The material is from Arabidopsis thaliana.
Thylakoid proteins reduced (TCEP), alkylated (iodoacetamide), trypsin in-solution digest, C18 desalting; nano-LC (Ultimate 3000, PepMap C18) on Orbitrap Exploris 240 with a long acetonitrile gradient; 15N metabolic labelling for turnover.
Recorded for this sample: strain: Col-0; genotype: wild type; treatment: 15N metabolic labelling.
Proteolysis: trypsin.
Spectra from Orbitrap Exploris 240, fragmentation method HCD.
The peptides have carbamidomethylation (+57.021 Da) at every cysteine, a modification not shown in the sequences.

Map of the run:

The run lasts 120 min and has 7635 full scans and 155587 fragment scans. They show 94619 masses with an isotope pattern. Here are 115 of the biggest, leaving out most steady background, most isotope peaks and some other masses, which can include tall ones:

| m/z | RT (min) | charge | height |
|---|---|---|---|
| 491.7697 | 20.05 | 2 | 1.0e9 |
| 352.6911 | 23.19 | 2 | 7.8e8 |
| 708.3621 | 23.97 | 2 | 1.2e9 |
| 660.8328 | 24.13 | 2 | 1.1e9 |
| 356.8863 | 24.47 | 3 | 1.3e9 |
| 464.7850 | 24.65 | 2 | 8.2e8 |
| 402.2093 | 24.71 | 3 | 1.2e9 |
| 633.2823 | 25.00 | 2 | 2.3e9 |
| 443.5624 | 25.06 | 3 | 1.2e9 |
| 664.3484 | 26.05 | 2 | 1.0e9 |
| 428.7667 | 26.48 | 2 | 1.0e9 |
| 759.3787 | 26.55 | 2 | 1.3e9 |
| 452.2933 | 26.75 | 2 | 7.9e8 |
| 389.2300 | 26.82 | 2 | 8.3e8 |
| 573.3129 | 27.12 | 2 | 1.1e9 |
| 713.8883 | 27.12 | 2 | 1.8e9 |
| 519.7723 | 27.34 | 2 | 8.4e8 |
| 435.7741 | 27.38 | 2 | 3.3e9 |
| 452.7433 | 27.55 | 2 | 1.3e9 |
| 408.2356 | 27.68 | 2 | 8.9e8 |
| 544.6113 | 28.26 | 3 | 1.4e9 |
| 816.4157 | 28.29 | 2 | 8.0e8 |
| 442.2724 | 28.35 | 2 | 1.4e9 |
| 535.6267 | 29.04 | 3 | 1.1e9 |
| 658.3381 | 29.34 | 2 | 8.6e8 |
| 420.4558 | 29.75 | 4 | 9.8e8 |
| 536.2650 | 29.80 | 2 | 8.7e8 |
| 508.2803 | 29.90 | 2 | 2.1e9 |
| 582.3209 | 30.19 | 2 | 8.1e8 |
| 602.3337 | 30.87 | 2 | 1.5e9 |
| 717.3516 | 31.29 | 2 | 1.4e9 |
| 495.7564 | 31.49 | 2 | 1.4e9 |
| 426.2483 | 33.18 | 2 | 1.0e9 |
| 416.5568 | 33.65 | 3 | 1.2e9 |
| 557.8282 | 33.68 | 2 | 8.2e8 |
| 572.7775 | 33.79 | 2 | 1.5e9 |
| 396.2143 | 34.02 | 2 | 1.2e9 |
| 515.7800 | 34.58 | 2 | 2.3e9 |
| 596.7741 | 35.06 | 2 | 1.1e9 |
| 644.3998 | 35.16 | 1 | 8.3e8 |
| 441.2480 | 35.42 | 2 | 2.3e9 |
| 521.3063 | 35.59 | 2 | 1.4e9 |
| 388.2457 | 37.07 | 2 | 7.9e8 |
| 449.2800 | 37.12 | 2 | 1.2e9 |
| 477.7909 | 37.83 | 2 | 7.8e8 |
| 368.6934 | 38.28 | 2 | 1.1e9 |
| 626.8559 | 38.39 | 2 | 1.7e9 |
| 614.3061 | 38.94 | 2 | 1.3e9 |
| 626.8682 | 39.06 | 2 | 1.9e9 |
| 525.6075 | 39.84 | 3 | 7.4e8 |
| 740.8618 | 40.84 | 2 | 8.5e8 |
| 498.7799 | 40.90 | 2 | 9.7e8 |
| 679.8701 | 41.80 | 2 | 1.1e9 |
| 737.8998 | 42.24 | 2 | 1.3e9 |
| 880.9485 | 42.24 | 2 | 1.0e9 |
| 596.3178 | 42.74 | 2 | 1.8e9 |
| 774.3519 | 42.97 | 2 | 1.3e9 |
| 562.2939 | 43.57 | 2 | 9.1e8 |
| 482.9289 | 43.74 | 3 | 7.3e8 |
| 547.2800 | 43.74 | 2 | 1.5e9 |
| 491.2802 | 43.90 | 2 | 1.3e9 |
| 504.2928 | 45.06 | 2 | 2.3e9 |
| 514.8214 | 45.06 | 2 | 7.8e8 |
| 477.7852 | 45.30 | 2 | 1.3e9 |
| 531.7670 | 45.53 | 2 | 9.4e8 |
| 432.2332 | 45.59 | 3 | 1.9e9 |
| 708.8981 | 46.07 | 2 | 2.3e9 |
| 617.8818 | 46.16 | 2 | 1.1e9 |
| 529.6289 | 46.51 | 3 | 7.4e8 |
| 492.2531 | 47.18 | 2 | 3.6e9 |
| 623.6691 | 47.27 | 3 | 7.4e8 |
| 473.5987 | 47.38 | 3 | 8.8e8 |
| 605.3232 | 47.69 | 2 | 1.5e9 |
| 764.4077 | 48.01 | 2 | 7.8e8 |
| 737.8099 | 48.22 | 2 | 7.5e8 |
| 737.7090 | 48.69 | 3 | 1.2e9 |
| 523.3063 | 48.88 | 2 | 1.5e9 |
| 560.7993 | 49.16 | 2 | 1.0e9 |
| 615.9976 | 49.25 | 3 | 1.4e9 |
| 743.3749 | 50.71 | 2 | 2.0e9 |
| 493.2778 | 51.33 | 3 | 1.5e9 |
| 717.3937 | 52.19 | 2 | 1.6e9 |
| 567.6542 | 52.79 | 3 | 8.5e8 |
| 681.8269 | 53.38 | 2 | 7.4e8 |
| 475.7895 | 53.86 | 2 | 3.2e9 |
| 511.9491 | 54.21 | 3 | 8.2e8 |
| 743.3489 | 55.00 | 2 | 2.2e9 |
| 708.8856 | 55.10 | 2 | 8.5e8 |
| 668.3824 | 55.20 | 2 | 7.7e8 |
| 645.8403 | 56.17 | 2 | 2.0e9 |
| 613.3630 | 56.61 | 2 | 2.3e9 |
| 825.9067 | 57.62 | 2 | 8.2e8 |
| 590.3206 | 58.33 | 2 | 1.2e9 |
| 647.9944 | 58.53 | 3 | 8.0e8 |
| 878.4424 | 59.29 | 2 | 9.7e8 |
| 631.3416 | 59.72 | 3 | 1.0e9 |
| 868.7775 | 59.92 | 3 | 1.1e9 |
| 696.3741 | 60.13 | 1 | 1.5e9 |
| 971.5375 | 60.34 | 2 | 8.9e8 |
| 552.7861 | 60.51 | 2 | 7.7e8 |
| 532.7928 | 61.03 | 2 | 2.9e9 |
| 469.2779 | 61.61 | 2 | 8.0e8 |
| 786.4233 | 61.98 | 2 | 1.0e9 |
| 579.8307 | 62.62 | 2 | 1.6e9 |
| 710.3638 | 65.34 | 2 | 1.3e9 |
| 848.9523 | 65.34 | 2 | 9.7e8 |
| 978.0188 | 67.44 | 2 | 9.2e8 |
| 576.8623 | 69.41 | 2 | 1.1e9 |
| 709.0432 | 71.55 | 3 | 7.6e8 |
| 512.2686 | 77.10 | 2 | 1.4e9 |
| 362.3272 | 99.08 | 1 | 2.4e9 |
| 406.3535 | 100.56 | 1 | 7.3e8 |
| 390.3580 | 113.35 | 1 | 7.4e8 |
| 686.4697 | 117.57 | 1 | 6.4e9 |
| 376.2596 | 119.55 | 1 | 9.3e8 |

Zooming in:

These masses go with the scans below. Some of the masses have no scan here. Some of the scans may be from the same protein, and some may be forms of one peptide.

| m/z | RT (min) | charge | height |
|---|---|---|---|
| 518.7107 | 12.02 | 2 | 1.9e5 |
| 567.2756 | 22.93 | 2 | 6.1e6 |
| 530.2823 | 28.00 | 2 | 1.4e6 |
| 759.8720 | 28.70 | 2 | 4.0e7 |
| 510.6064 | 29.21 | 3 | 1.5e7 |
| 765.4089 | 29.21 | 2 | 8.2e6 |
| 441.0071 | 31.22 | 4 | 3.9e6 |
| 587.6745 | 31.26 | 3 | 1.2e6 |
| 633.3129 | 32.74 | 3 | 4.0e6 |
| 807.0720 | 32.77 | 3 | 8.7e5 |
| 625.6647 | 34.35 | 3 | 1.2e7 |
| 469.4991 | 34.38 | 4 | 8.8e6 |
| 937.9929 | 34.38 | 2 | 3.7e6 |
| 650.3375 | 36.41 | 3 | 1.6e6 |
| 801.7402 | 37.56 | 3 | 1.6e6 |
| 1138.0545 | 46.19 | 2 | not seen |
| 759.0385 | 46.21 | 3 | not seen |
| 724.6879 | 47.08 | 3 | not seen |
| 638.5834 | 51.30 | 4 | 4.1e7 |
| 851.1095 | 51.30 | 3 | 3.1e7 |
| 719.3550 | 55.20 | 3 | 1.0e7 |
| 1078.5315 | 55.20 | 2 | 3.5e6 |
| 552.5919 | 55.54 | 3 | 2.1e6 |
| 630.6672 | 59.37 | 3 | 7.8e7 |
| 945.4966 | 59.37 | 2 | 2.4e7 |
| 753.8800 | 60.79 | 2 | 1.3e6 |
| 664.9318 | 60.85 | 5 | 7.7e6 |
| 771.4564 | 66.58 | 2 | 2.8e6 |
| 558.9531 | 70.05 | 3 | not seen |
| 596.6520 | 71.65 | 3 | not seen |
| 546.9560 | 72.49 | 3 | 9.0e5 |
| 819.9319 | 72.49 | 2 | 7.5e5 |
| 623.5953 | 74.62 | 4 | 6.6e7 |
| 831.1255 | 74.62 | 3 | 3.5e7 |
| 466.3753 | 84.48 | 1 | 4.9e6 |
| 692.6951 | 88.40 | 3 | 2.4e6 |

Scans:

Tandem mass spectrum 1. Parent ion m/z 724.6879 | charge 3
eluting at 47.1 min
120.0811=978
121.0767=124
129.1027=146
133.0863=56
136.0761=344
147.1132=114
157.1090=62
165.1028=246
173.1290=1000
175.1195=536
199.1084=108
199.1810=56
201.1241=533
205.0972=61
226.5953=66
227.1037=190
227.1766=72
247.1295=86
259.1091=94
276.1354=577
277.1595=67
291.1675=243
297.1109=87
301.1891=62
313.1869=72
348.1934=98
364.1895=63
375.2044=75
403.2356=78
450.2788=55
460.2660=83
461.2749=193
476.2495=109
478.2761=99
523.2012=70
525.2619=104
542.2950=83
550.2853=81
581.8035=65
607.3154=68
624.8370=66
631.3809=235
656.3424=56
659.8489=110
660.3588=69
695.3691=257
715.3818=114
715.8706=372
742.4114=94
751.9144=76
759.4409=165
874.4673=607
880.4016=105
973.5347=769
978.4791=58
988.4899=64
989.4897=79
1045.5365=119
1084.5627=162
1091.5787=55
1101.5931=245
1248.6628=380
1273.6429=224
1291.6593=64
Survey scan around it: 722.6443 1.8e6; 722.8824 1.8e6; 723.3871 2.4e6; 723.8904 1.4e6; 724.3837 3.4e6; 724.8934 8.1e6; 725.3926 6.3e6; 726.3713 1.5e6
Fragment assignments: 136.0761 = imm Y, 695.3691 = b14++, 659.8489 = b13++, 525.2619 = b10++, 297.1109 = y2, 751.9144 = b15++, 523.2012 = y4, 581.8035 = b11++, 978.4791 = b9
Possible identities:
- LVAYHEAGHALVGALM[Oxidation]PEYD [moderate]

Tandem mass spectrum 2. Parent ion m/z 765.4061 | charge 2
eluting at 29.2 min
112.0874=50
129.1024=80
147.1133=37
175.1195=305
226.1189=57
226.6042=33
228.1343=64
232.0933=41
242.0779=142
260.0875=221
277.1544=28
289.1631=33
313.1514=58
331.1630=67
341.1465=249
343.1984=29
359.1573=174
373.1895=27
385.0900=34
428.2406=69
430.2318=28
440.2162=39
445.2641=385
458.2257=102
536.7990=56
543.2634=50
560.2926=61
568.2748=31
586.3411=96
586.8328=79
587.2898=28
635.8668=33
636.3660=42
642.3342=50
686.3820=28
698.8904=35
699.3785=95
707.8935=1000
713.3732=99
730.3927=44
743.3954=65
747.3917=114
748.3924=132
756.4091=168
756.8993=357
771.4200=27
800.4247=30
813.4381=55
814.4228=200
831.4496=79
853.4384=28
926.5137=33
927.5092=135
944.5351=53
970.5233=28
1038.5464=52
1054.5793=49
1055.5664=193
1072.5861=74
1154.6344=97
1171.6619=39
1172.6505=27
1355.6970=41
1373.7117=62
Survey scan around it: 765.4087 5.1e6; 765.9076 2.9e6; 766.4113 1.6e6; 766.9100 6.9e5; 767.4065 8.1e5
Fragment assignments: 707.8935 = y13++, 445.2641 = y3, 756.8993 = p-NH3++, 175.1195 = y1, 341.1465 = b4-H2O, 260.0875 = b3, 814.4228 = y7-NH3, 1055.5664 = y9-NH3, 359.1573 = b4, 756.4091 = p-H2O++, 242.0779 = b3-H2O, 927.5092 = y8-NH3, 458.2257 = b5, 713.3732 = y6-NH3, 1154.6344 = y10-NH3, 831.4496 = y7, 1072.5861 = y9, 428.2406 = y3-NH3, 331.1630 = a4, 228.1343 = internal VQ, 560.2926 = y4, 536.7990 = y9++, 813.4381 = y7-H2O, 944.5351 = y8, 543.2634 = y4-NH3, 642.3342 = y5-NH3, 112.0874 = imm R-NH3, 1054.5793 = y9-H2O, 730.3927 = y6, 636.3660 = y11++ iso1, 232.0933 = a3, 1355.6970 = b13, 440.2162 = b5-H2O, 1171.6619 = y10, 698.8904 = y13-H2O++, 635.8668 = y11++, 926.5137 = y8-H2O, 568.2748 = b6-H2O, 800.4247 = b8, 343.1984 = internal QLT, 430.2318 = a5, 970.5233 = b10, 853.4384 = b9-H2O
Possible identities:
- DGSVVQLTAVDNRR [very strong]

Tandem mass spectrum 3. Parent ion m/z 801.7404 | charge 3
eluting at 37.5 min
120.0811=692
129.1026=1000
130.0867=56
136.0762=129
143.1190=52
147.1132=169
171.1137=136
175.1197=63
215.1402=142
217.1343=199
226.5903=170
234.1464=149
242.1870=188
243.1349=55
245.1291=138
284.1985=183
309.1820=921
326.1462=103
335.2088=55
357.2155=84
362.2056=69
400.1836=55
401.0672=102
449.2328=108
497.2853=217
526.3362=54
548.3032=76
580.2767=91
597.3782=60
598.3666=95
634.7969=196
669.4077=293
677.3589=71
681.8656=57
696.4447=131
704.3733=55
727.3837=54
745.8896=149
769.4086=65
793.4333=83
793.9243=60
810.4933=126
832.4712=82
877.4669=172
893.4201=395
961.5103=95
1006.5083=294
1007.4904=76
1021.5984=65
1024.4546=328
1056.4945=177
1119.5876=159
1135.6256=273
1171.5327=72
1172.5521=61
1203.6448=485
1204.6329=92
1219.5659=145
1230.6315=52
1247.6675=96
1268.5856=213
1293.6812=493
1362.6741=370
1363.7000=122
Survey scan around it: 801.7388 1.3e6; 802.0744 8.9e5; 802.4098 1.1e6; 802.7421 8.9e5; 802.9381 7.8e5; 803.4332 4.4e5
Fragment assignments: 129.1026 = y1-H2O, 120.0811 = imm F, 893.4201 = y8, 1024.4546 = y9, 1135.6256 = b13, 1268.5856 = y11, 634.7969 = y11++, 242.1870 = b2, 1056.4945 = b22-NH3++, 147.1132 = y1, 696.4447 = b7, 810.4933 = b9, 449.2328 = y4, 326.1462 = internal PGGN, 580.2767 = y5, 1171.5327 = y10, 362.2056 = y3, 1021.5984 = b12, 597.3782 = b6, 681.8656 = b15-NH3++, 130.0867 = y1-NH3, 526.3362 = b5
Possible identities:
- KIGQVAVGGPGGNPFMGQQMSSQK [very strong]

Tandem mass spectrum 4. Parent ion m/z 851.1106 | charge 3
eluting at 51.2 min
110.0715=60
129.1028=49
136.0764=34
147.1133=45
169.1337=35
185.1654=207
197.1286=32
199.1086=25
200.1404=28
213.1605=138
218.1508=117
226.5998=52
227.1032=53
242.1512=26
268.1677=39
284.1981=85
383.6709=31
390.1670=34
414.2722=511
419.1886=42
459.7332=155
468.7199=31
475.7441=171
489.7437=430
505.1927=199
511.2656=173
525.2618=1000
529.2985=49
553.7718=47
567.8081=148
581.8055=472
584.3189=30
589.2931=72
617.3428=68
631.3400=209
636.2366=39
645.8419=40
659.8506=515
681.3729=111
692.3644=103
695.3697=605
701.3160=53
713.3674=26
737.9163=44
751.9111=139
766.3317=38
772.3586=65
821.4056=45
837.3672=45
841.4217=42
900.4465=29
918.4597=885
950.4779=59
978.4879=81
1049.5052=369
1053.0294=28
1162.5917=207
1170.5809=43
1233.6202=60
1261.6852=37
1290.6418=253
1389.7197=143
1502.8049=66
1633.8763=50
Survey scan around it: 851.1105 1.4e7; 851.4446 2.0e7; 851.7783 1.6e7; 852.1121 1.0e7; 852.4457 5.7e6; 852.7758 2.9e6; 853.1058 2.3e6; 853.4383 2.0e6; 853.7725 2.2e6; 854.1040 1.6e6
Fragment assignments: 525.2618 = b10++, 918.4597 = y8, 695.3697 = b14++, 659.8506 = b13++, 414.2722 = y4, 581.8055 = b11++, 489.7437 = b9++, 1290.6418 = y12, 631.3400 = b12++, 185.1654 = a2, 505.1927 = internal PEYD, 459.7332 = y8++, 1389.7197 = b14, 751.9111 = b15++, 213.1605 = b2, 218.1508 = y2, 692.3644 = y6, 284.1981 = b3, 978.4879 = b9, 1502.8049 = b15, 110.0715 = imm H, 1233.6202 = y11, 701.3160 = internal PEYDPV, 227.1032 = internal PE, 529.2985 = y5, 129.1028 = y1-H2O, 821.4056 = y7, 147.1133 = y1, 841.4217 = b8, 268.1677 = internal PVA, 169.1337 = internal PV-CO, 136.0764 = imm Y, 390.1670 = internal PEY, 197.1286 = internal PV, 584.3189 = b5, 900.4465 = y8-H2O, 200.1404 = y2-H2O, 1053.0294 = y20++, 242.1512 = internal GAL, 713.3674 = b6, 199.1086 = internal PE-CO
Possible identities:
- LVAYHEAGHALVGALMPEYDPVAK [very strong]

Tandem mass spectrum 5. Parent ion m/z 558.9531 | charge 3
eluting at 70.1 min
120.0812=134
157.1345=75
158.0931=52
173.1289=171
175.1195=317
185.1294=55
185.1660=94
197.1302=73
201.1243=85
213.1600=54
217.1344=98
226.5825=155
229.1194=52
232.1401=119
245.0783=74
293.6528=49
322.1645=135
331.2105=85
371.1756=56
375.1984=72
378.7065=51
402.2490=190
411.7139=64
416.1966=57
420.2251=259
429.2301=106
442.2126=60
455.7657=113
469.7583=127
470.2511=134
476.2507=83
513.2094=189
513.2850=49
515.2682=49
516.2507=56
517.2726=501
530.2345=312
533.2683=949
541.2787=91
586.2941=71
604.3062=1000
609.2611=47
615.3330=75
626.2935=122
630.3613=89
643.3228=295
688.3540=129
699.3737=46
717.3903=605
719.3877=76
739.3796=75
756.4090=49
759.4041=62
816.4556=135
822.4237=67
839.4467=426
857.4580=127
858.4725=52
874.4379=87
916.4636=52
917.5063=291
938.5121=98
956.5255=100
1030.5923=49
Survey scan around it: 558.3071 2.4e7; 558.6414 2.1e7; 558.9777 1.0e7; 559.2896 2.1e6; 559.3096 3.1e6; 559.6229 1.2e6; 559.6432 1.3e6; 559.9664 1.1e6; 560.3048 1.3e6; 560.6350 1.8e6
Fragment assignments: 517.2726 = y5, 175.1195 = y1, 402.2490 = y4, 120.0812 = imm F, 688.3540 = b6, 232.1401 = y2, 541.2787 = b5, 630.3613 = y6, 874.4379 = y8, 331.2105 = y3, 759.4041 = y7, 442.2126 = b4, 371.1756 = internal PCI, 916.4636 = b8, 158.0931 = y1-NH3, 513.2850 = a5
Possible identities:
- APCIVFIDEIDAVGR [very strong]

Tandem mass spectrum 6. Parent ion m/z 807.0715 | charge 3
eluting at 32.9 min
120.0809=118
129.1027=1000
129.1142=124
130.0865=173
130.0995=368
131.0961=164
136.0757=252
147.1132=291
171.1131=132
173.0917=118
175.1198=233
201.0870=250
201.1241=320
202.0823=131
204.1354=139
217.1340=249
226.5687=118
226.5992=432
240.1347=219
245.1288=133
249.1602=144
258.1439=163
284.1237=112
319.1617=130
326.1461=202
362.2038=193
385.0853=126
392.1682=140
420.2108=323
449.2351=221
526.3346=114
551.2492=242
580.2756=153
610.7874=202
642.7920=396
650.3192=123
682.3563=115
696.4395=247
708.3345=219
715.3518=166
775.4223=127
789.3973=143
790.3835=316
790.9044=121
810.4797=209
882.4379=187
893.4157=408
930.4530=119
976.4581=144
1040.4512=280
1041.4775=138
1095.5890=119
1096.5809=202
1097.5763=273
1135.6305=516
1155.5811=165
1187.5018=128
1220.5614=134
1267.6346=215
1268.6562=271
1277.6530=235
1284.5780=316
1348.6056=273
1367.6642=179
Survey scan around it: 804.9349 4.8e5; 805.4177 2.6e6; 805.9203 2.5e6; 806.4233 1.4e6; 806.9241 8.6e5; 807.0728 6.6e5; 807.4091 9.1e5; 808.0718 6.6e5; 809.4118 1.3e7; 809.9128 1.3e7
Relative to scan 3, the neutral mass is about 15.99 Da heavier. Shared peaks include scan 3's b7, b9, b13, y1, y3, y4, y5 and y8. Shifted by that mass, divided by the ion's charge: scan 3's y9 to 1040.4512, y11 to 1284.5780, y11++ to 642.7920.
Fragment assignments: 129.1027 = y1-H2O, 1135.6305 = b13, 893.4157 = y8, 642.7920 = y11++, 1284.5780 = y11, 147.1132 = y1, 1040.4512 = y9, 696.4395 = b7, 449.2351 = y4, 708.3345 = y6, 810.4797 = b9, 610.7874 = y11-CH4SO++, 326.1461 = internal PGGN, 362.2038 = y3, 130.0865 = y1-NH3, 258.1439 = y2-NH3, 580.2756 = y5, 976.4581 = y9-CH4SO, 173.0917 = y3-NH3++, 120.0809 = imm F, 526.3346 = b5
Possible identities:
- KIGQVAVGGPGGNPFM[Oxidation]GQQMSSQK [very strong]

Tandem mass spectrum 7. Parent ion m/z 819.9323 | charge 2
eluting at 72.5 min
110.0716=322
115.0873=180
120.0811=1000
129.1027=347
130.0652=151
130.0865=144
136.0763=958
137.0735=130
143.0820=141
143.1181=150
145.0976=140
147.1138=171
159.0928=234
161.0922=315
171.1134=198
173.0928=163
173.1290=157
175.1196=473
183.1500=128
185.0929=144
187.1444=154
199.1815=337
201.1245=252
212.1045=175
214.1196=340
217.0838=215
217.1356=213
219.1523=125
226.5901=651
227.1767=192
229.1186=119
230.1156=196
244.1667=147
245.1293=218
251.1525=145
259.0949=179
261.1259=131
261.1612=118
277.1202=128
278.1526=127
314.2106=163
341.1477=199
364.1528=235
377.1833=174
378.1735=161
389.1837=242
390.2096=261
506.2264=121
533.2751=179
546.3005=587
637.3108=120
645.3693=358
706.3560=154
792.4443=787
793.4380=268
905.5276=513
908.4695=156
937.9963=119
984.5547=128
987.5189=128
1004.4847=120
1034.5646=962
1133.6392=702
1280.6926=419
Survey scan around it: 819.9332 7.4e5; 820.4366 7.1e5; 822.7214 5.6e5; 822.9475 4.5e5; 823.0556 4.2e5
Fragment assignments: 120.0811 = imm F, 1034.5646 = y10, 792.4443 = y8, 1133.6392 = y11, 546.3005 = y6, 905.5276 = y9, 175.1196 = y1, 1280.6926 = y12, 645.3693 = y7, 214.1196 = internal GVG, 390.2096 = y4, 201.1245 = internal VE-CO, 364.1528 = internal SEF, 217.0838 = internal SE, 341.1477 = b4-H2O, 230.1156 = b3, 115.0873 = a2, 212.1045 = b3-H2O, 143.0820 = b2, 277.1202 = internal EF, 506.2264 = b5, 229.1186 = internal VE, 261.1612 = internal LF
Possible identities:
- AASEFVELFVGVGASR [very strong]

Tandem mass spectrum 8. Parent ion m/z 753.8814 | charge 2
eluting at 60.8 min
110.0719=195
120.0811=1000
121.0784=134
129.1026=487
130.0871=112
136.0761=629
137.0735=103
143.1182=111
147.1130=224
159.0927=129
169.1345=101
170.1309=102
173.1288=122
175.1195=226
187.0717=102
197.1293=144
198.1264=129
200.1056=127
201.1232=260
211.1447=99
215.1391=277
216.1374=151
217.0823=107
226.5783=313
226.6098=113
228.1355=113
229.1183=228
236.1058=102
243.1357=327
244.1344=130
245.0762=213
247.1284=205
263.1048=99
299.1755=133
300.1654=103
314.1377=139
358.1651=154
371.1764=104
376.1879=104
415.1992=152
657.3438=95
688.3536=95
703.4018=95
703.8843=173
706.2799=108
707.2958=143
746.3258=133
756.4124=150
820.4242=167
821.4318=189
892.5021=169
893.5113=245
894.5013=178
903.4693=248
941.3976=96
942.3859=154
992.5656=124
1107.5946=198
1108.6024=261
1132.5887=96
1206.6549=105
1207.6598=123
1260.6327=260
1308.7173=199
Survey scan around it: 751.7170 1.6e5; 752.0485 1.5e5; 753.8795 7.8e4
Fragment assignments: 120.0811 = imm F, 1260.6327 = b11, 903.4693 = b8, 229.1183 = y2-H2O, 247.1284 = y2, 358.1651 = y3-H2O, 216.1374 = b2, 756.4124 = b7, 198.1264 = b2-H2O, 371.1764 = internal PCI, 376.1879 = internal FID, 657.3438 = b6
Possible identities:
- SKAPCIVFIDEID [moderate]

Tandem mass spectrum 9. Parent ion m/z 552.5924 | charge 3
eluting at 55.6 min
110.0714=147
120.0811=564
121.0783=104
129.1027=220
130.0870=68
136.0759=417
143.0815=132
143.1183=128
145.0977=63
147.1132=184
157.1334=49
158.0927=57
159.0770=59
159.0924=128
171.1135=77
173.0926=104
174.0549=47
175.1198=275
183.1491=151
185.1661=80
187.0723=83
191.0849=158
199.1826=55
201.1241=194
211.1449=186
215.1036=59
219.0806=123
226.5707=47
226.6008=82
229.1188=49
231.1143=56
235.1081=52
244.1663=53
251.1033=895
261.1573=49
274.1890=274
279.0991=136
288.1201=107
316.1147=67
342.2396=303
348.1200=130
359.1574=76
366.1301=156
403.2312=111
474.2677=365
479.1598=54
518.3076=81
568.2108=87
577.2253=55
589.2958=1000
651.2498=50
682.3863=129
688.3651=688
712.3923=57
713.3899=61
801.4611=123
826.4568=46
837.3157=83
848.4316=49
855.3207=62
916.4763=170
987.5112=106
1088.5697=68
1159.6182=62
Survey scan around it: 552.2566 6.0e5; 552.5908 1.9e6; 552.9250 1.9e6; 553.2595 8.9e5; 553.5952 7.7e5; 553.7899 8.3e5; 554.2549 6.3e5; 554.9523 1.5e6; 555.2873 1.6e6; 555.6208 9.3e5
Fragment assignments: 589.2958 = y5, 251.1033 = a2, 688.3651 = y6, 136.0759 = imm Y, 474.2677 = y4, 175.1198 = y1, 274.1890 = y2, 201.1241 = internal DI-CO, 916.4763 = y8, 191.0849 = internal SM-CO, 366.1301 = b3, 279.0991 = b2, 348.1200 = b3-H2O, 801.4611 = y7, 219.0806 = internal SM, 403.2312 = y3, 288.1201 = internal TAD, 987.5112 = y9, 173.0926 = internal AT, 568.2108 = b5, 187.0723 = internal AD, 837.3157 = b8-H2O, 359.1574 = internal ATAD, 1088.5697 = y10, 316.1147 = internal DAE, 145.0977 = internal AT-CO, 855.3207 = b8, 215.1036 = internal VD, 159.0770 = internal AD-CO, 158.0927 = y1-NH3, 479.1598 = b4-H2O, 651.2498 = b6-H2O, 229.1188 = internal DI
Possible identities:
- DYSMATADIVDAEVR [very strong]

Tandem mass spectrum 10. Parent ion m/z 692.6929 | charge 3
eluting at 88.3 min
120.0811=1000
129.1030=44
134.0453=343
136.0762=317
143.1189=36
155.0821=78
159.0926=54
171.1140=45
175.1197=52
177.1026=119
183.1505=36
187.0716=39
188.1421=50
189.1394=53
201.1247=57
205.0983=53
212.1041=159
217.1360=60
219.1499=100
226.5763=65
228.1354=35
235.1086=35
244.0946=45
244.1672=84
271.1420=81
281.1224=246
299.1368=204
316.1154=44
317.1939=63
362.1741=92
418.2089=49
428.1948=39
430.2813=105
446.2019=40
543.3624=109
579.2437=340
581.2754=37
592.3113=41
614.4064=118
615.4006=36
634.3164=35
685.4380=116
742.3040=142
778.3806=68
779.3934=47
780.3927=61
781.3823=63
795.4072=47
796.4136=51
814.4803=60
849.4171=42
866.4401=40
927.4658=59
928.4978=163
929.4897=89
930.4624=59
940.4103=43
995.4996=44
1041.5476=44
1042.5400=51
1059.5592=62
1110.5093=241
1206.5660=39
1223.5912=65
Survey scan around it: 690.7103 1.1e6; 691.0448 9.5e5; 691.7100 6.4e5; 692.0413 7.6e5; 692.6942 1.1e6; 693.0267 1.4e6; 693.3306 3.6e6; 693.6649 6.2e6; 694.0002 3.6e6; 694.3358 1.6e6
Fragment assignments: 120.0811 = imm F, 177.1026 = a2, 614.4064 = y6, 685.4380 = y7, 543.3624 = y5, 430.2813 = y4, 317.1939 = y3, 1059.5592 = y10, 814.4803 = y8, 205.0983 = b2, 175.1197 = y1, 1042.5400 = y10-NH3, 244.0946 = internal GAD, 1041.5476 = y10-H2O
Possible identities:
- GFTGADLQNLMNEAAILAAR [strong]

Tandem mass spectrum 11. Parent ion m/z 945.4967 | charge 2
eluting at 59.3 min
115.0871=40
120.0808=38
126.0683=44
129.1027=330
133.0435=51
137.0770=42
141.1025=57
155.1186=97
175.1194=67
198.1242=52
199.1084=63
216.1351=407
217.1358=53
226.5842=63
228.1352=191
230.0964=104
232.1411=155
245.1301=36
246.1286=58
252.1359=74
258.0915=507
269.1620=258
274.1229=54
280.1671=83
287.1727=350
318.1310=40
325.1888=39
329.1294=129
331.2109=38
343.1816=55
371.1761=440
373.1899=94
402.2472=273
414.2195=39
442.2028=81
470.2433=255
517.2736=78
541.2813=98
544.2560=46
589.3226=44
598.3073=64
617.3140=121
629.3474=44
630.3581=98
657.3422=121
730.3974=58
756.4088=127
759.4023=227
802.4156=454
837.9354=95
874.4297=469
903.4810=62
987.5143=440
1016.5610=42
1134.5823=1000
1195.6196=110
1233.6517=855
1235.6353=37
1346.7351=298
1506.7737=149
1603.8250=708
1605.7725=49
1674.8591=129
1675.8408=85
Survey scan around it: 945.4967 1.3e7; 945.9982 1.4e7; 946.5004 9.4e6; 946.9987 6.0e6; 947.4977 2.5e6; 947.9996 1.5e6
Against scan 5, this peptide measures about 215.14 Da heavier. Shared peaks include that scan's y1, y2, y3, y4, y5, y6, y7 and y8. Moved by the same mass: that scan's b4 to 657.3422 (b6 here), b5 to 756.4088 (b7 here), b6 to 903.4810 (b8 here).
Fragment assignments: 1134.5823 = y10, 1233.6517 = y11, 1603.8250 = y14, 258.0915 = internal PC, 874.4297 = y8, 802.4156 = y14++, 371.1761 = internal PCI, 987.5143 = y9, 216.1351 = b2, 287.1727 = b3, 1346.7351 = y12, 402.2472 = y4, 269.1620 = b3-H2O, 470.2433 = internal PCIV, 759.4023 = y7, 228.1352 = internal AVG, 232.1411 = y2, 1506.7737 = y13, 1674.8591 = y15, 329.1294 = internal APC, 756.4088 = b7, 617.3140 = internal PCIVF, 657.3422 = b6, 230.0964 = internal PC-CO, 630.3581 = y6, 837.9354 = y15++, 373.1899 = internal CIV, 517.2736 = y5, 175.1194 = y1, 199.1084 = b2-NH3, 903.4810 = b8, 730.3974 = internal PCIVFI, 246.1286 = internal CI-CO, 274.1229 = internal CI, 217.1358 = b2 iso1, 198.1242 = b2-H2O, 133.0435 = imm C(cam), 544.2560 = b5, 629.3474 = a6, 1016.5610 = b9, 331.2109 = y3, 120.0808 = imm F
Possible identities:
- SKAPCIVFIDEIDAVGR [very strong]

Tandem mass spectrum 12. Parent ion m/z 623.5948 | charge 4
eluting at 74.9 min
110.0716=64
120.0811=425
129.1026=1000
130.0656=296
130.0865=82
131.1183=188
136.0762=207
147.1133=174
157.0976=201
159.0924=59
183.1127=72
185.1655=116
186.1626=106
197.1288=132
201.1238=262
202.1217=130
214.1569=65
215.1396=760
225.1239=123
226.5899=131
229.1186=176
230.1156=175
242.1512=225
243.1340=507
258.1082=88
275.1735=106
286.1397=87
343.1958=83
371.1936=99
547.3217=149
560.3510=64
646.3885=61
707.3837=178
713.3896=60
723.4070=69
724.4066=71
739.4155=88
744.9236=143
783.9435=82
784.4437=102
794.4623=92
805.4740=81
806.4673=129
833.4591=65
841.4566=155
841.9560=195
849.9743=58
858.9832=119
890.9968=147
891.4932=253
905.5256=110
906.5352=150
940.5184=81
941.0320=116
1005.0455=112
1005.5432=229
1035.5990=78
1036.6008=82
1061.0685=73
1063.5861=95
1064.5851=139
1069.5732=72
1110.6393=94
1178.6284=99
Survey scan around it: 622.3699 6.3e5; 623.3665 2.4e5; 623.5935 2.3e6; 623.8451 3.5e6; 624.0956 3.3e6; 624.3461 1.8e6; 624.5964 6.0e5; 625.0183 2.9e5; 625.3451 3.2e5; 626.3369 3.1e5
Fragment assignments: 129.1026 = y1-H2O, 215.1396 = a2, 243.1340 = b2, 120.0811 = imm F, 201.1238 = y2-NH3, 242.1512 = internal ALG, 136.0762 = imm Y, 147.1133 = y1, 225.1239 = b2-H2O, 275.1735 = y3, 371.1936 = internal ELQ, 1063.5861 = y10, 130.0865 = y1-NH3, 723.4070 = y7, 560.3510 = y6
Possible identities:
- LELQEVVDFLKNPDKYTALGAK [strong]

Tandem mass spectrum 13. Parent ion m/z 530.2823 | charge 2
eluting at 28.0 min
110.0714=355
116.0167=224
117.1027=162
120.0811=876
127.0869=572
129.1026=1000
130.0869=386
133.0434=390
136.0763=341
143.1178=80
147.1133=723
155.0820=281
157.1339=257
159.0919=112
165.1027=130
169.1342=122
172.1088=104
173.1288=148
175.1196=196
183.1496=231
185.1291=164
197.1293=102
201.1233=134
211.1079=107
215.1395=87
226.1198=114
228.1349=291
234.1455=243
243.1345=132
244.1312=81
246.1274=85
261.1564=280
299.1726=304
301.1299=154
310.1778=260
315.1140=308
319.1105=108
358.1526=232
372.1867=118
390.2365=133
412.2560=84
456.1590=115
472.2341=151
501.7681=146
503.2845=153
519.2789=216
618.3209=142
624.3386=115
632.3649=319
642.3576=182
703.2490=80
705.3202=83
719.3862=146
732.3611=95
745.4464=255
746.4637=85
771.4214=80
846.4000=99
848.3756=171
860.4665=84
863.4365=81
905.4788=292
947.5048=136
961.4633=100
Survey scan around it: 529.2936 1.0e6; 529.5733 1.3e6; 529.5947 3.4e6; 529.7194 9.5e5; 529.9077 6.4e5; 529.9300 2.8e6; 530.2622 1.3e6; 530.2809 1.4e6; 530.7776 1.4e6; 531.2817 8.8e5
Fragment assignments: 129.1026 = y1-H2O, 147.1133 = y1, 127.0869 = a2, 133.0434 = imm C(cam), 130.0869 = y1-NH3, 632.3649 = y6, 315.1140 = b3, 905.4788 = y8, 155.0820 = b2, 745.4464 = y7, 234.1455 = y2, 519.2789 = y5, 501.7681 = y9++, 390.2365 = y4, 226.1198 = internal GVS-H2O, 244.1312 = internal GVS
Possible identities:
- GPCLIEGVSK [strong]
- GPCIIEGVSK [very weak]
Mass alone cannot separate the I and L versions.

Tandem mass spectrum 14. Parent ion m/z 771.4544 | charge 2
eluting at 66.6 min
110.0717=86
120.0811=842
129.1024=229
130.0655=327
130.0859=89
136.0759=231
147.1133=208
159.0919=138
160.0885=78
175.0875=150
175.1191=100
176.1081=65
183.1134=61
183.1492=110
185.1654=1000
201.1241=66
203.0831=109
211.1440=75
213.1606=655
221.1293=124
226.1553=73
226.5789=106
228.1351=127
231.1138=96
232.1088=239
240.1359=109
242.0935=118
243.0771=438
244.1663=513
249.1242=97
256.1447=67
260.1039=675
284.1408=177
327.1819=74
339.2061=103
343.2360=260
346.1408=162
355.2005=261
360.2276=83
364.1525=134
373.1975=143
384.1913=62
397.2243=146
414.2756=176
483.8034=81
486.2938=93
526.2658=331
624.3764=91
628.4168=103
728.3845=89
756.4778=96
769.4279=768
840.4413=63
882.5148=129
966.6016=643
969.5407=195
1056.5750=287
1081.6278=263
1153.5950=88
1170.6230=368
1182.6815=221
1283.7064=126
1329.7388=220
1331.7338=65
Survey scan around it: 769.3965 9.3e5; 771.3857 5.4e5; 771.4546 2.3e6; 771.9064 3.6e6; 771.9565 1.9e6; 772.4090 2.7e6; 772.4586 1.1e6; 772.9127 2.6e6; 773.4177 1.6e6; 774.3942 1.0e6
Fragment assignments: 185.1654 = a2, 120.0811 = imm F, 213.1606 = b2, 966.6016 = y9, 1081.6278 = y10, 343.2360 = y3, 129.1024 = y1-H2O, 1182.6815 = y11, 1329.7388 = y12, 147.1133 = y1, 414.2756 = y4, 346.1408 = internal FTD-H2O, 364.1525 = internal FTD, 339.2061 = internal PIQ, 624.3764 = internal PIQTLA, 130.0859 = y1-NH3, 360.2276 = b3, 483.8034 = y9++
Possible identities:
- LVFTDPIQTLAPVK [strong]
- LVFTDPIQTLAVPK [very weak]
Two adjacent residues could be the other way round.

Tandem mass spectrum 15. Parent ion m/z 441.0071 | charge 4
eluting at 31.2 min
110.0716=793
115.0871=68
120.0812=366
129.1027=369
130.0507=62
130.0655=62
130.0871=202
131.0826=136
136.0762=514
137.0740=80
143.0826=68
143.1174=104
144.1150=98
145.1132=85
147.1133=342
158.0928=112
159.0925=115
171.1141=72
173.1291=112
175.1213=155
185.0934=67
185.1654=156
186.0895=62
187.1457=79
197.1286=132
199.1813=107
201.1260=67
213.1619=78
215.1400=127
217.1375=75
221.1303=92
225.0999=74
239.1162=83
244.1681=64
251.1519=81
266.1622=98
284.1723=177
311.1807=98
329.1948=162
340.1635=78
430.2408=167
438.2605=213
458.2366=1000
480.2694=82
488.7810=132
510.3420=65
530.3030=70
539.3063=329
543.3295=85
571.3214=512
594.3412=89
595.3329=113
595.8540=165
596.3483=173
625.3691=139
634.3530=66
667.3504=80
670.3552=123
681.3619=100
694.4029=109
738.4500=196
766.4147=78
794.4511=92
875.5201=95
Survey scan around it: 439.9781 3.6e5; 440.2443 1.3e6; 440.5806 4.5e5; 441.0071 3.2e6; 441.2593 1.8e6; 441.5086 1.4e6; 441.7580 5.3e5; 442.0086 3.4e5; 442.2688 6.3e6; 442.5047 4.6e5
Fragment assignments: 458.2366 = b4, 110.0716 = imm H, 571.3214 = b5, 129.1027 = y1-H2O, 147.1133 = y1, 539.3063 = y9++, 438.2605 = y7++, 130.0871 = y1-NH3, 738.4500 = y6, 284.1723 = y2, 430.2408 = a4, 595.8540 = y10++, 329.1948 = b3, 625.3691 = y5, 197.1286 = internal IT-H2O, 488.7810 = y8++, 215.1400 = internal IT, 311.1807 = b3-H2O, 266.1622 = y2-H2O, 875.5201 = y7, 794.4511 = y14-NH3++, 543.3295 = a5, 239.1162 = internal TH, 480.2694 = y8-NH3++, 251.1519 = internal HI, 187.1457 = internal IT-CO, 340.1635 = internal TTH, 530.3030 = y9-H2O++, 510.3420 = y4
Possible identities:
- RATEIITTHIDILHK [very strong]

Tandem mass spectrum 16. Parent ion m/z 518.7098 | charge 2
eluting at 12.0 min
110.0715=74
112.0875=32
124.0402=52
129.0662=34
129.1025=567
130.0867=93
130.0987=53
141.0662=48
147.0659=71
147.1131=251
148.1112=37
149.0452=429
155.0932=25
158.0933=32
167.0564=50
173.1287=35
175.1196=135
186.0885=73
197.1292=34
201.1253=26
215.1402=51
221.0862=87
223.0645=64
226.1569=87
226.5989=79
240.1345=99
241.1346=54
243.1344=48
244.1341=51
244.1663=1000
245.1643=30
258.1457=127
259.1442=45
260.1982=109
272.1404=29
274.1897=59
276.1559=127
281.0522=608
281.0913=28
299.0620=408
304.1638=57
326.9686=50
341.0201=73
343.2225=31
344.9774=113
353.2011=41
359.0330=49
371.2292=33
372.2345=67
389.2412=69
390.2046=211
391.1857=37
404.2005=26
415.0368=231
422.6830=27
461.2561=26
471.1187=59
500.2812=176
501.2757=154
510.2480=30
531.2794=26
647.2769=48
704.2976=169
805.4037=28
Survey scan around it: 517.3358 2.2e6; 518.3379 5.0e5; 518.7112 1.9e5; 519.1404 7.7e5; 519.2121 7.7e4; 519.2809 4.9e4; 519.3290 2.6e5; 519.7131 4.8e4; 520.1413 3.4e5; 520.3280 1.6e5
Fragment assignments: 704.2976 = y7, 175.1196 = y1, 186.0885 = b3, 304.1638 = y2, 647.2769 = y6, 129.0662 = b2, 158.0933 = a3, 112.0875 = imm R-NH3
Possible identities:
- GAGM[Oxidation]GGGNDER [strong]

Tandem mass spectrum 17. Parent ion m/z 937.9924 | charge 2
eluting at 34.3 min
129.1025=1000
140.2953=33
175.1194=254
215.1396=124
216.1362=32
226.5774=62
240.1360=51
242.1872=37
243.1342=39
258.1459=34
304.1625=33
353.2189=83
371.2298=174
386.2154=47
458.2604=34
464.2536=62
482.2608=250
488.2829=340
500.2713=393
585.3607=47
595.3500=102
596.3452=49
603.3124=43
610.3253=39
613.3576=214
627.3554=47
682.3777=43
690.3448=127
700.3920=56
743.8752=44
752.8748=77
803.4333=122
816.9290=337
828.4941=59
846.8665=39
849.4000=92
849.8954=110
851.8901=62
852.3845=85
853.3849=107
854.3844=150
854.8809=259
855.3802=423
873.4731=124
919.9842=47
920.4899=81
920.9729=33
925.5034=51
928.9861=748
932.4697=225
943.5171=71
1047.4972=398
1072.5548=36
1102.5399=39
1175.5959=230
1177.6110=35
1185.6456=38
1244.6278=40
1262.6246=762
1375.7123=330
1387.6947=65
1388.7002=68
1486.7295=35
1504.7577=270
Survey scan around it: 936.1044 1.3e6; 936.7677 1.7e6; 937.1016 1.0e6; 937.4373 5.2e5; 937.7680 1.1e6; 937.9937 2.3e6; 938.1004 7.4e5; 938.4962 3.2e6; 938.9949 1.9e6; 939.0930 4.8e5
Fragment assignments: 1262.6246 = y11, 928.9861 = p-H2O++, 1047.4972 = y9, 500.2713 = b4, 488.2829 = y4, 816.9290 = y14++, 1375.7123 = y12, 1504.7577 = y13, 175.1194 = y1, 482.2608 = b4-H2O, 1175.5959 = y10, 932.4697 = y8, 613.3576 = b5, 371.2298 = b3, 690.3448 = y6, 215.1396 = a2, 873.4731 = y15++, 803.4333 = y7, 595.3500 = b5-H2O, 353.2189 = b3-H2O, 752.8748 = y13++, 943.5171 = b8, 1388.7002 = b12 iso1, 1387.6947 = b12, 828.4941 = b7, 700.3920 = b6, 925.5034 = b8-H2O, 240.1360 = internal KE-H2O, 585.3607 = a5, 743.8752 = y13-H2O++, 603.3124 = y5, 682.3777 = b6-H2O, 1244.6278 = y11-H2O, 243.1342 = b2, 1185.6456 = b10, 242.1872 = internal LK, 1072.5548 = b9, 1486.7295 = y13-H2O, 258.1459 = internal KE, 458.2604 = internal KEIS, 304.1625 = y2, 216.1362 = internal SK
Possible identities:
- ELKEISKDEISDALER [very strong]

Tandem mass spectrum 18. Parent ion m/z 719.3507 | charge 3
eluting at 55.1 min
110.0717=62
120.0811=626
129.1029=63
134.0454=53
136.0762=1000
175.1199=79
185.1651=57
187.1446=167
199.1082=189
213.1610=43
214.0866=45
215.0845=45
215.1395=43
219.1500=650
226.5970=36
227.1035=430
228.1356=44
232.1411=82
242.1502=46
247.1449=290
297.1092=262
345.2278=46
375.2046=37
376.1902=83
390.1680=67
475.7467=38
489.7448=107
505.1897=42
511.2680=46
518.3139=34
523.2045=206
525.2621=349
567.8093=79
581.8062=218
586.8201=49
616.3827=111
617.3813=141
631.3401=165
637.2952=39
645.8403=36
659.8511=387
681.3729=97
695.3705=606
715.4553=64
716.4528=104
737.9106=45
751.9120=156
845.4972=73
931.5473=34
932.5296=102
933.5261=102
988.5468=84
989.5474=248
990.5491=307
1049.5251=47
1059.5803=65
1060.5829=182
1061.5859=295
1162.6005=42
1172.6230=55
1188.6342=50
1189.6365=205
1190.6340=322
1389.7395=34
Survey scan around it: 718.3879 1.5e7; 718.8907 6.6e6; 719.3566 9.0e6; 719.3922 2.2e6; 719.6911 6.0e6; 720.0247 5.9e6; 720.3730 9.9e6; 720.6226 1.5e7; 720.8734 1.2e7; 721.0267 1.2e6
Relative to scan 4, the neutral mass is about 395.28 Da lighter. Recurring here: that scan's b9++, b10++, b11++, b12++, b13++, b14, b14++ and b15++.
Fragment assignments: 136.0762 = imm Y, 695.3705 = b14++, 659.8511 = b13++, 525.2621 = b10++, 297.1092 = y2, 581.8062 = b11++, 523.2045 = y4, 631.3401 = b12++, 751.9120 = b15++, 489.7448 = b9++, 390.1680 = internal PEY, 110.0717 = imm H, 185.1651 = a2, 134.0454 = y1, 1049.5251 = b10, 242.1502 = internal GAL, 228.1356 = internal VGA, 213.1610 = b2, 1162.6005 = b11, 505.1897 = y4-H2O, 1389.7395 = b14
Possible identities:
- LVAYHEAGHALVGALMPEYD [very strong]

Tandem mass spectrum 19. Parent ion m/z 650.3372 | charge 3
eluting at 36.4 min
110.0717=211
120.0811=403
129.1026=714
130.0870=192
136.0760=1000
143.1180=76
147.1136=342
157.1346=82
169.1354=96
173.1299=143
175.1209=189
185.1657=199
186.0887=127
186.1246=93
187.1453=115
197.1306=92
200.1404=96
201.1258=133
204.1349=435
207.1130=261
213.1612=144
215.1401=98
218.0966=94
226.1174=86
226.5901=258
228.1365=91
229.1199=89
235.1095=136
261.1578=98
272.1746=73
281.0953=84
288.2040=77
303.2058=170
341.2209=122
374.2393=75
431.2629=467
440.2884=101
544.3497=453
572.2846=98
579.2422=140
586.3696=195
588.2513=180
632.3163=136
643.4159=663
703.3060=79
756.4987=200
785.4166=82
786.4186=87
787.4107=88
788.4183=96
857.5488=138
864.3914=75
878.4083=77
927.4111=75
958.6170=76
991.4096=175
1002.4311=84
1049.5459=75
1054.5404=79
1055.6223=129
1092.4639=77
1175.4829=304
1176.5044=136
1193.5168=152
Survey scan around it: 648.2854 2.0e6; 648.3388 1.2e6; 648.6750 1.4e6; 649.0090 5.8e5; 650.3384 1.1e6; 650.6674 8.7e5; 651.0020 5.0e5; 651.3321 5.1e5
Fragment assignments: 136.0760 = imm Y, 129.1026 = y1-H2O, 643.4159 = y7, 431.2629 = y5, 544.3497 = y6, 204.1349 = y2, 147.1136 = y1, 1175.4829 = b11-H2O, 207.1130 = a2, 110.0717 = imm H, 756.4987 = y8, 185.1657 = internal IV-CO, 130.0870 = y1-NH3, 588.2513 = b11-H2O++, 991.4096 = b9, 303.2058 = y3, 213.1612 = internal IV, 173.1299 = internal TV-CO, 857.5488 = y9, 235.1095 = b2, 201.1258 = internal TV, 1055.6223 = y11-H2O, 341.2209 = internal VLGA, 187.1453 = internal TI-CO, 572.2846 = b5, 215.1401 = internal TI, 186.1246 = y2-H2O, 197.1306 = internal TI-H2O, 228.1365 = internal GAV, 374.2393 = y4
Possible identities:
- YATVHGCSDTTIVLGAVGK [very strong]

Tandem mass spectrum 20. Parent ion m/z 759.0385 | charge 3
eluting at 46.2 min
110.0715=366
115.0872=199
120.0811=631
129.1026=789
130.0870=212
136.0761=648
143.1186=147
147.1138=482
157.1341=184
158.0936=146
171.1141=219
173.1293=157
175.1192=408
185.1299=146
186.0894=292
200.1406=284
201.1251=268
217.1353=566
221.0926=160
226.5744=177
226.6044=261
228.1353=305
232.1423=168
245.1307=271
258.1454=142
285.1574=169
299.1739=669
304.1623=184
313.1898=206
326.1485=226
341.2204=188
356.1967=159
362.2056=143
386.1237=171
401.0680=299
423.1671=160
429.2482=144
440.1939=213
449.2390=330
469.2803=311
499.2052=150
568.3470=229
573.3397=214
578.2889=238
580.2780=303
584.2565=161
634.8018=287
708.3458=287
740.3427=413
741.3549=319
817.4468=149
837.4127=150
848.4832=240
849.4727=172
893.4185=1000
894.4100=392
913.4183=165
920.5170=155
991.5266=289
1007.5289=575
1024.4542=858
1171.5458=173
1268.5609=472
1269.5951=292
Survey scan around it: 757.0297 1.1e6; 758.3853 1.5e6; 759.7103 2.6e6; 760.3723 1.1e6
Compared with scan 3, the neutral mass is about 128.11 Da lighter. Shared peaks include scan 3's y3, y4, y5, y8, y9, y10, y11 and y11++. Moved by the same mass: scan 3's b6 to 469.2803 (b5 here), b7 to 568.3470 (b6 here), b13 to 1007.5289 (b12 here).
Fragment assignments: 893.4185 = y8, 1024.4542 = y9, 129.1026 = y1-H2O, 299.1739 = b3, 120.0811 = imm F, 1007.5289 = b12, 147.1138 = y1, 1268.5609 = y11, 449.2390 = y4, 469.2803 = b5, 228.1353 = internal AVG, 580.2780 = y5, 708.3458 = y6, 634.8018 = y11++, 568.3470 = b6, 326.1485 = internal PGGN, 171.1141 = b2, 130.0870 = y1-NH3, 1171.5458 = y10, 285.1574 = internal GQV, 356.1967 = internal GQVA, 143.1186 = a2, 362.2056 = y3, 258.1454 = y2-NH3
Possible identities:
- IGQVAVGGPGGNPFMGQQMSSQK [very strong]

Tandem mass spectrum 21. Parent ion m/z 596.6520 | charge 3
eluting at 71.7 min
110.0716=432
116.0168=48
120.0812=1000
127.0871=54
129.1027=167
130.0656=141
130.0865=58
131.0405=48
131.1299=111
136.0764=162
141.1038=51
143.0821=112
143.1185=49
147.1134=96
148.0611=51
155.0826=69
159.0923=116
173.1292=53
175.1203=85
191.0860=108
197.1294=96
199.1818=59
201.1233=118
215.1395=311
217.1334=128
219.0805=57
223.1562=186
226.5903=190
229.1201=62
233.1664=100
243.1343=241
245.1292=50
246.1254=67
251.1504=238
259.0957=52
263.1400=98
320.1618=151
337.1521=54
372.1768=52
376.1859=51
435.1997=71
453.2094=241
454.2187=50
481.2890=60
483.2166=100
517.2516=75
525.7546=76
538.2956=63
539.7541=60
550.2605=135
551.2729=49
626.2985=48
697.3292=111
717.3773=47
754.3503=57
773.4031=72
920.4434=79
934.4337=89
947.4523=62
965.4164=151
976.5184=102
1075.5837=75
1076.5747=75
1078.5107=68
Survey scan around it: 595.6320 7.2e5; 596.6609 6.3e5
Fragment assignments: 120.0812 = imm F, 215.1395 = a2, 243.1343 = b2, 129.1027 = y1-H2O, 976.5184 = y8, 147.1134 = y1, 1075.5837 = y9, 538.2956 = y9++, 130.0865 = y1-NH3, 372.1768 = internal ELQ[Deamidated], 376.1859 = internal DFL
Possible identities:
- LELQ[Deamidated]EVVDFLKNPDK [weak]
- LELQEVVDFLKNPDK at M+1 [very weak]
Either deamidation, or the instrument picked a heavier isotope.

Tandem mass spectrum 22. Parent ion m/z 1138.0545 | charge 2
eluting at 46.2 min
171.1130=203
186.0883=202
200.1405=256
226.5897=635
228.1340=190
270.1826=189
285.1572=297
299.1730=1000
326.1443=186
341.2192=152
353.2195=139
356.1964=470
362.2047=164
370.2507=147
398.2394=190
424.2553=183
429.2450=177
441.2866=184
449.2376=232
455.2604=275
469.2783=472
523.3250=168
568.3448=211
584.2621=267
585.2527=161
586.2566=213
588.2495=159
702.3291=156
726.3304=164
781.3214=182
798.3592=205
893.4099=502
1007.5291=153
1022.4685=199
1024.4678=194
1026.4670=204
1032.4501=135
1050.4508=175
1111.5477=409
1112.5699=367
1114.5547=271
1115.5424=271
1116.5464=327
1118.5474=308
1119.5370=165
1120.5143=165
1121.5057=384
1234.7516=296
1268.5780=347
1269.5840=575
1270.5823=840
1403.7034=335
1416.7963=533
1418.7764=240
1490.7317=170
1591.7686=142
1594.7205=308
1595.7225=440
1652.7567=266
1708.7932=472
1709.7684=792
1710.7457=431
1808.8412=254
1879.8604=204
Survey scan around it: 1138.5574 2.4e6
Same neutral mass as scan 20, at another charge and at about the same time. Shared peaks include that scan's b5, b6, b12, y3, y4, y8, y9 and y11.
Fragment assignments: 299.1730 = b3, 893.4099 = y8, 469.2783 = b5, 356.1964 = internal GQVA, 1268.5780 = y11, 285.1572 = internal GQV, 1808.8412 = b19-H2O, 449.2376 = y4, 568.3448 = b6, 171.1130 = b2, 1024.4678 = y9, 228.1340 = internal AVG, 398.2394 = b4, 270.1826 = internal VAV, 326.1443 = internal PGGN, 441.2866 = a5, 362.2047 = y3, 1007.5291 = b12
Possible identities:
- IGQVAVGGPGGNPFMGQQMSSQK [strong]

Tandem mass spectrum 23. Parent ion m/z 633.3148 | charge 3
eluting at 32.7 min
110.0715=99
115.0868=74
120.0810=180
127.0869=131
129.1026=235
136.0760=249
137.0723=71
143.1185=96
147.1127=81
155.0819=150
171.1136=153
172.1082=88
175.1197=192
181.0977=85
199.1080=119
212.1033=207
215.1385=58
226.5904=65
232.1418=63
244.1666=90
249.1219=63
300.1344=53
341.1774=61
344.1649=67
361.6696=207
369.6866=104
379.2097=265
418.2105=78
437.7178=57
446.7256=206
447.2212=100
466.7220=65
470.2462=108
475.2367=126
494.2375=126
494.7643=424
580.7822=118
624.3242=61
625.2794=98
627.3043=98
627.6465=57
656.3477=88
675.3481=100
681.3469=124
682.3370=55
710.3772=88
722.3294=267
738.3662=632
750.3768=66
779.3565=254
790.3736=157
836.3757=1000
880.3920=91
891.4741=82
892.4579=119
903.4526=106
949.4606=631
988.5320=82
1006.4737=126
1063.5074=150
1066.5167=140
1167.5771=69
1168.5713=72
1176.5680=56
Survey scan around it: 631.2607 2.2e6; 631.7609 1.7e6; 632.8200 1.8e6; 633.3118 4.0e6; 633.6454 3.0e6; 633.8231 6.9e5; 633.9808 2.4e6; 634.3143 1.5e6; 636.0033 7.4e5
Fragment assignments: 836.3757 = y8, 738.3662 = b9, 949.4606 = b12, 722.3294 = y6, 379.2097 = y3, 779.3565 = y7, 361.6696 = y6++, 212.1033 = internal GGP, 446.7256 = b11++, 175.1197 = y1, 120.0810 = imm F, 171.1136 = internal GL, 1063.5074 = y11, 155.0819 = internal GP, 127.0869 = internal GP-CO, 1006.4737 = y10, 475.2367 = b12++, 494.2375 = y4, 681.3469 = b8, 580.7822 = y12++, 470.2462 = b5, 369.6866 = b9++, 627.3043 = p-H2O+++, 625.2794 = y5, 143.1185 = internal GL-CO, 710.3772 = a9, 418.2105 = b10++, 466.7220 = b12-NH3++, 232.1418 = y2, 624.3242 = b7, 341.1774 = b8++, 437.7178 = b11-H2O++
Possible identities:
- RAQGGPGGGPGGLGGPMDFGR [very strong]

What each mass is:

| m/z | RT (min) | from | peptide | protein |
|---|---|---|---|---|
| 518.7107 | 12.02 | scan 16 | GAGM[Oxidation]GGGNDER | FTSH1 (or a close relative) |
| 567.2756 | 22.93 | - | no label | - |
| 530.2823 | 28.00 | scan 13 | GPCLIEGVSK | TBCC domain-containing protein 1 (A0A178VHF8) |
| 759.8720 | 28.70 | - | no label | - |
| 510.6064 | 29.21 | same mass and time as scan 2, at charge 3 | DGSVVQLTAVDNRR | FTSH1 |
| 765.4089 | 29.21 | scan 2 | DGSVVQLTAVDNRR | FTSH1 |
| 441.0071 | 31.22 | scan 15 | RATEIITTHIDILHK | FTSH1 |
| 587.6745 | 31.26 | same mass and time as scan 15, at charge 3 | RATEIITTHIDILHK | FTSH1 |
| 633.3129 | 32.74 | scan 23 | RAQGGPGGGPGGLGGPMDFGR | FTSH1 |
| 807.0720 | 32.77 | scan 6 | KIGQVAVGGPGGNPFM[Oxidation]GQQMSSQK | FTSH1 |
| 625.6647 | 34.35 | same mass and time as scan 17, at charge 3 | ELKEISKDEISDALER | FTSH1 (or a close relative) |
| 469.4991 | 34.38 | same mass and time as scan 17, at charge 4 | ELKEISKDEISDALER | FTSH1 (or a close relative) |
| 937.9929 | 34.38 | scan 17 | ELKEISKDEISDALER | FTSH1 (or a close relative) |
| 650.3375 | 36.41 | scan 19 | YATVHGCSDTTIVLGAVGK | TBCC domain-containing protein 1 (A0A178VHF8) |
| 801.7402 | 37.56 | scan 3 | KIGQVAVGGPGGNPFMGQQMSSQK | FTSH1 |
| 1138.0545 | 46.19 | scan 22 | IGQVAVGGPGGNPFMGQQMSSQK | FTSH1 |
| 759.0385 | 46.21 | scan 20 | IGQVAVGGPGGNPFMGQQMSSQK | FTSH1 |
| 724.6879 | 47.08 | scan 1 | LVAYHEAGHALVGALM[Oxidation]PEYD (uncertain) | FTSH1 (or a close relative), if the peptide is right |
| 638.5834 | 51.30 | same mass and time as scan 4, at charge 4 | LVAYHEAGHALVGALMPEYDPVAK | FTSH1 (or a close relative) |
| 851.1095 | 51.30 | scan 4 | LVAYHEAGHALVGALMPEYDPVAK | FTSH1 (or a close relative) |
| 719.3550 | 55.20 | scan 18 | LVAYHEAGHALVGALMPEYD | FTSH1 (or a close relative) |
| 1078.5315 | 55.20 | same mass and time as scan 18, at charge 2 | LVAYHEAGHALVGALMPEYD | FTSH1 (or a close relative) |
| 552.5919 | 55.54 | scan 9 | DYSMATADIVDAEVR | FTSH1 |
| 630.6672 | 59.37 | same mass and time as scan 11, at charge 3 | SKAPCIVFIDEIDAVGR | FTSH1 (or a close relative) |
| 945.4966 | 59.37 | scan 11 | SKAPCIVFIDEIDAVGR | FTSH1 (or a close relative) |
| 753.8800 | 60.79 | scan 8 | SKAPCIVFIDEID (uncertain) | FTSH1 (or a close relative), if the peptide is right |
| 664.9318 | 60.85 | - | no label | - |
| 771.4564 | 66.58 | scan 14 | LVFTDPIQTLAPVK | TBCC domain-containing protein 1 (A0A178VHF8) |
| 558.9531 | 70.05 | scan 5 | APCIVFIDEIDAVGR | FTSH1 (or a close relative) |
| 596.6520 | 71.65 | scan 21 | LELQ[Deamidated]EVVDFLKNPDK (only a guess) | FTSH1 (or a close relative), if the peptide is right |
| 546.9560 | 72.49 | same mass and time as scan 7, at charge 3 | AASEFVELFVGVGASR | FTSH1 (or a close relative) |
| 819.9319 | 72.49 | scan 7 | AASEFVELFVGVGASR | FTSH1 (or a close relative) |
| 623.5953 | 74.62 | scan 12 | LELQEVVDFLKNPDKYTALGAK | FTSH1 (or a close relative) |
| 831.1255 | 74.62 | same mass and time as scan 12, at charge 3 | LELQEVVDFLKNPDKYTALGAK | FTSH1 (or a close relative) |
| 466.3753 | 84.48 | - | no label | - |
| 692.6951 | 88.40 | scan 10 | GFTGADLQNLMNEAAILAAR | FTSH1 (or a close relative) |

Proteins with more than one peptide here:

- Scans 2, 3, 4, 5, 6, 7, 9, 10, 11, 12, 15, 16, 17, 18, 20, 22 and 23: 15 peptides of ATP-dependent zinc metalloprotease FTSH 1, chloroplastic (FTSH1, Q39102). These scans cover residues 156-169, 226-246, 272-293, 327-342, 352-368, 371-381, 465-484, 486-501, 520-543, 625-663 and 672-686 of its 716 residues. 9 of the peptides could also come from a close relative. Scans 1, 8 and 21 may belong here too.
- Scans 13, 14 and 19: 3 peptides of TBCC domain-containing protein 1 (AXX17_At3g52470, A0A178VHF8). These scans cover residues 48-61, 352-361 and 394-412 of its 880 residues.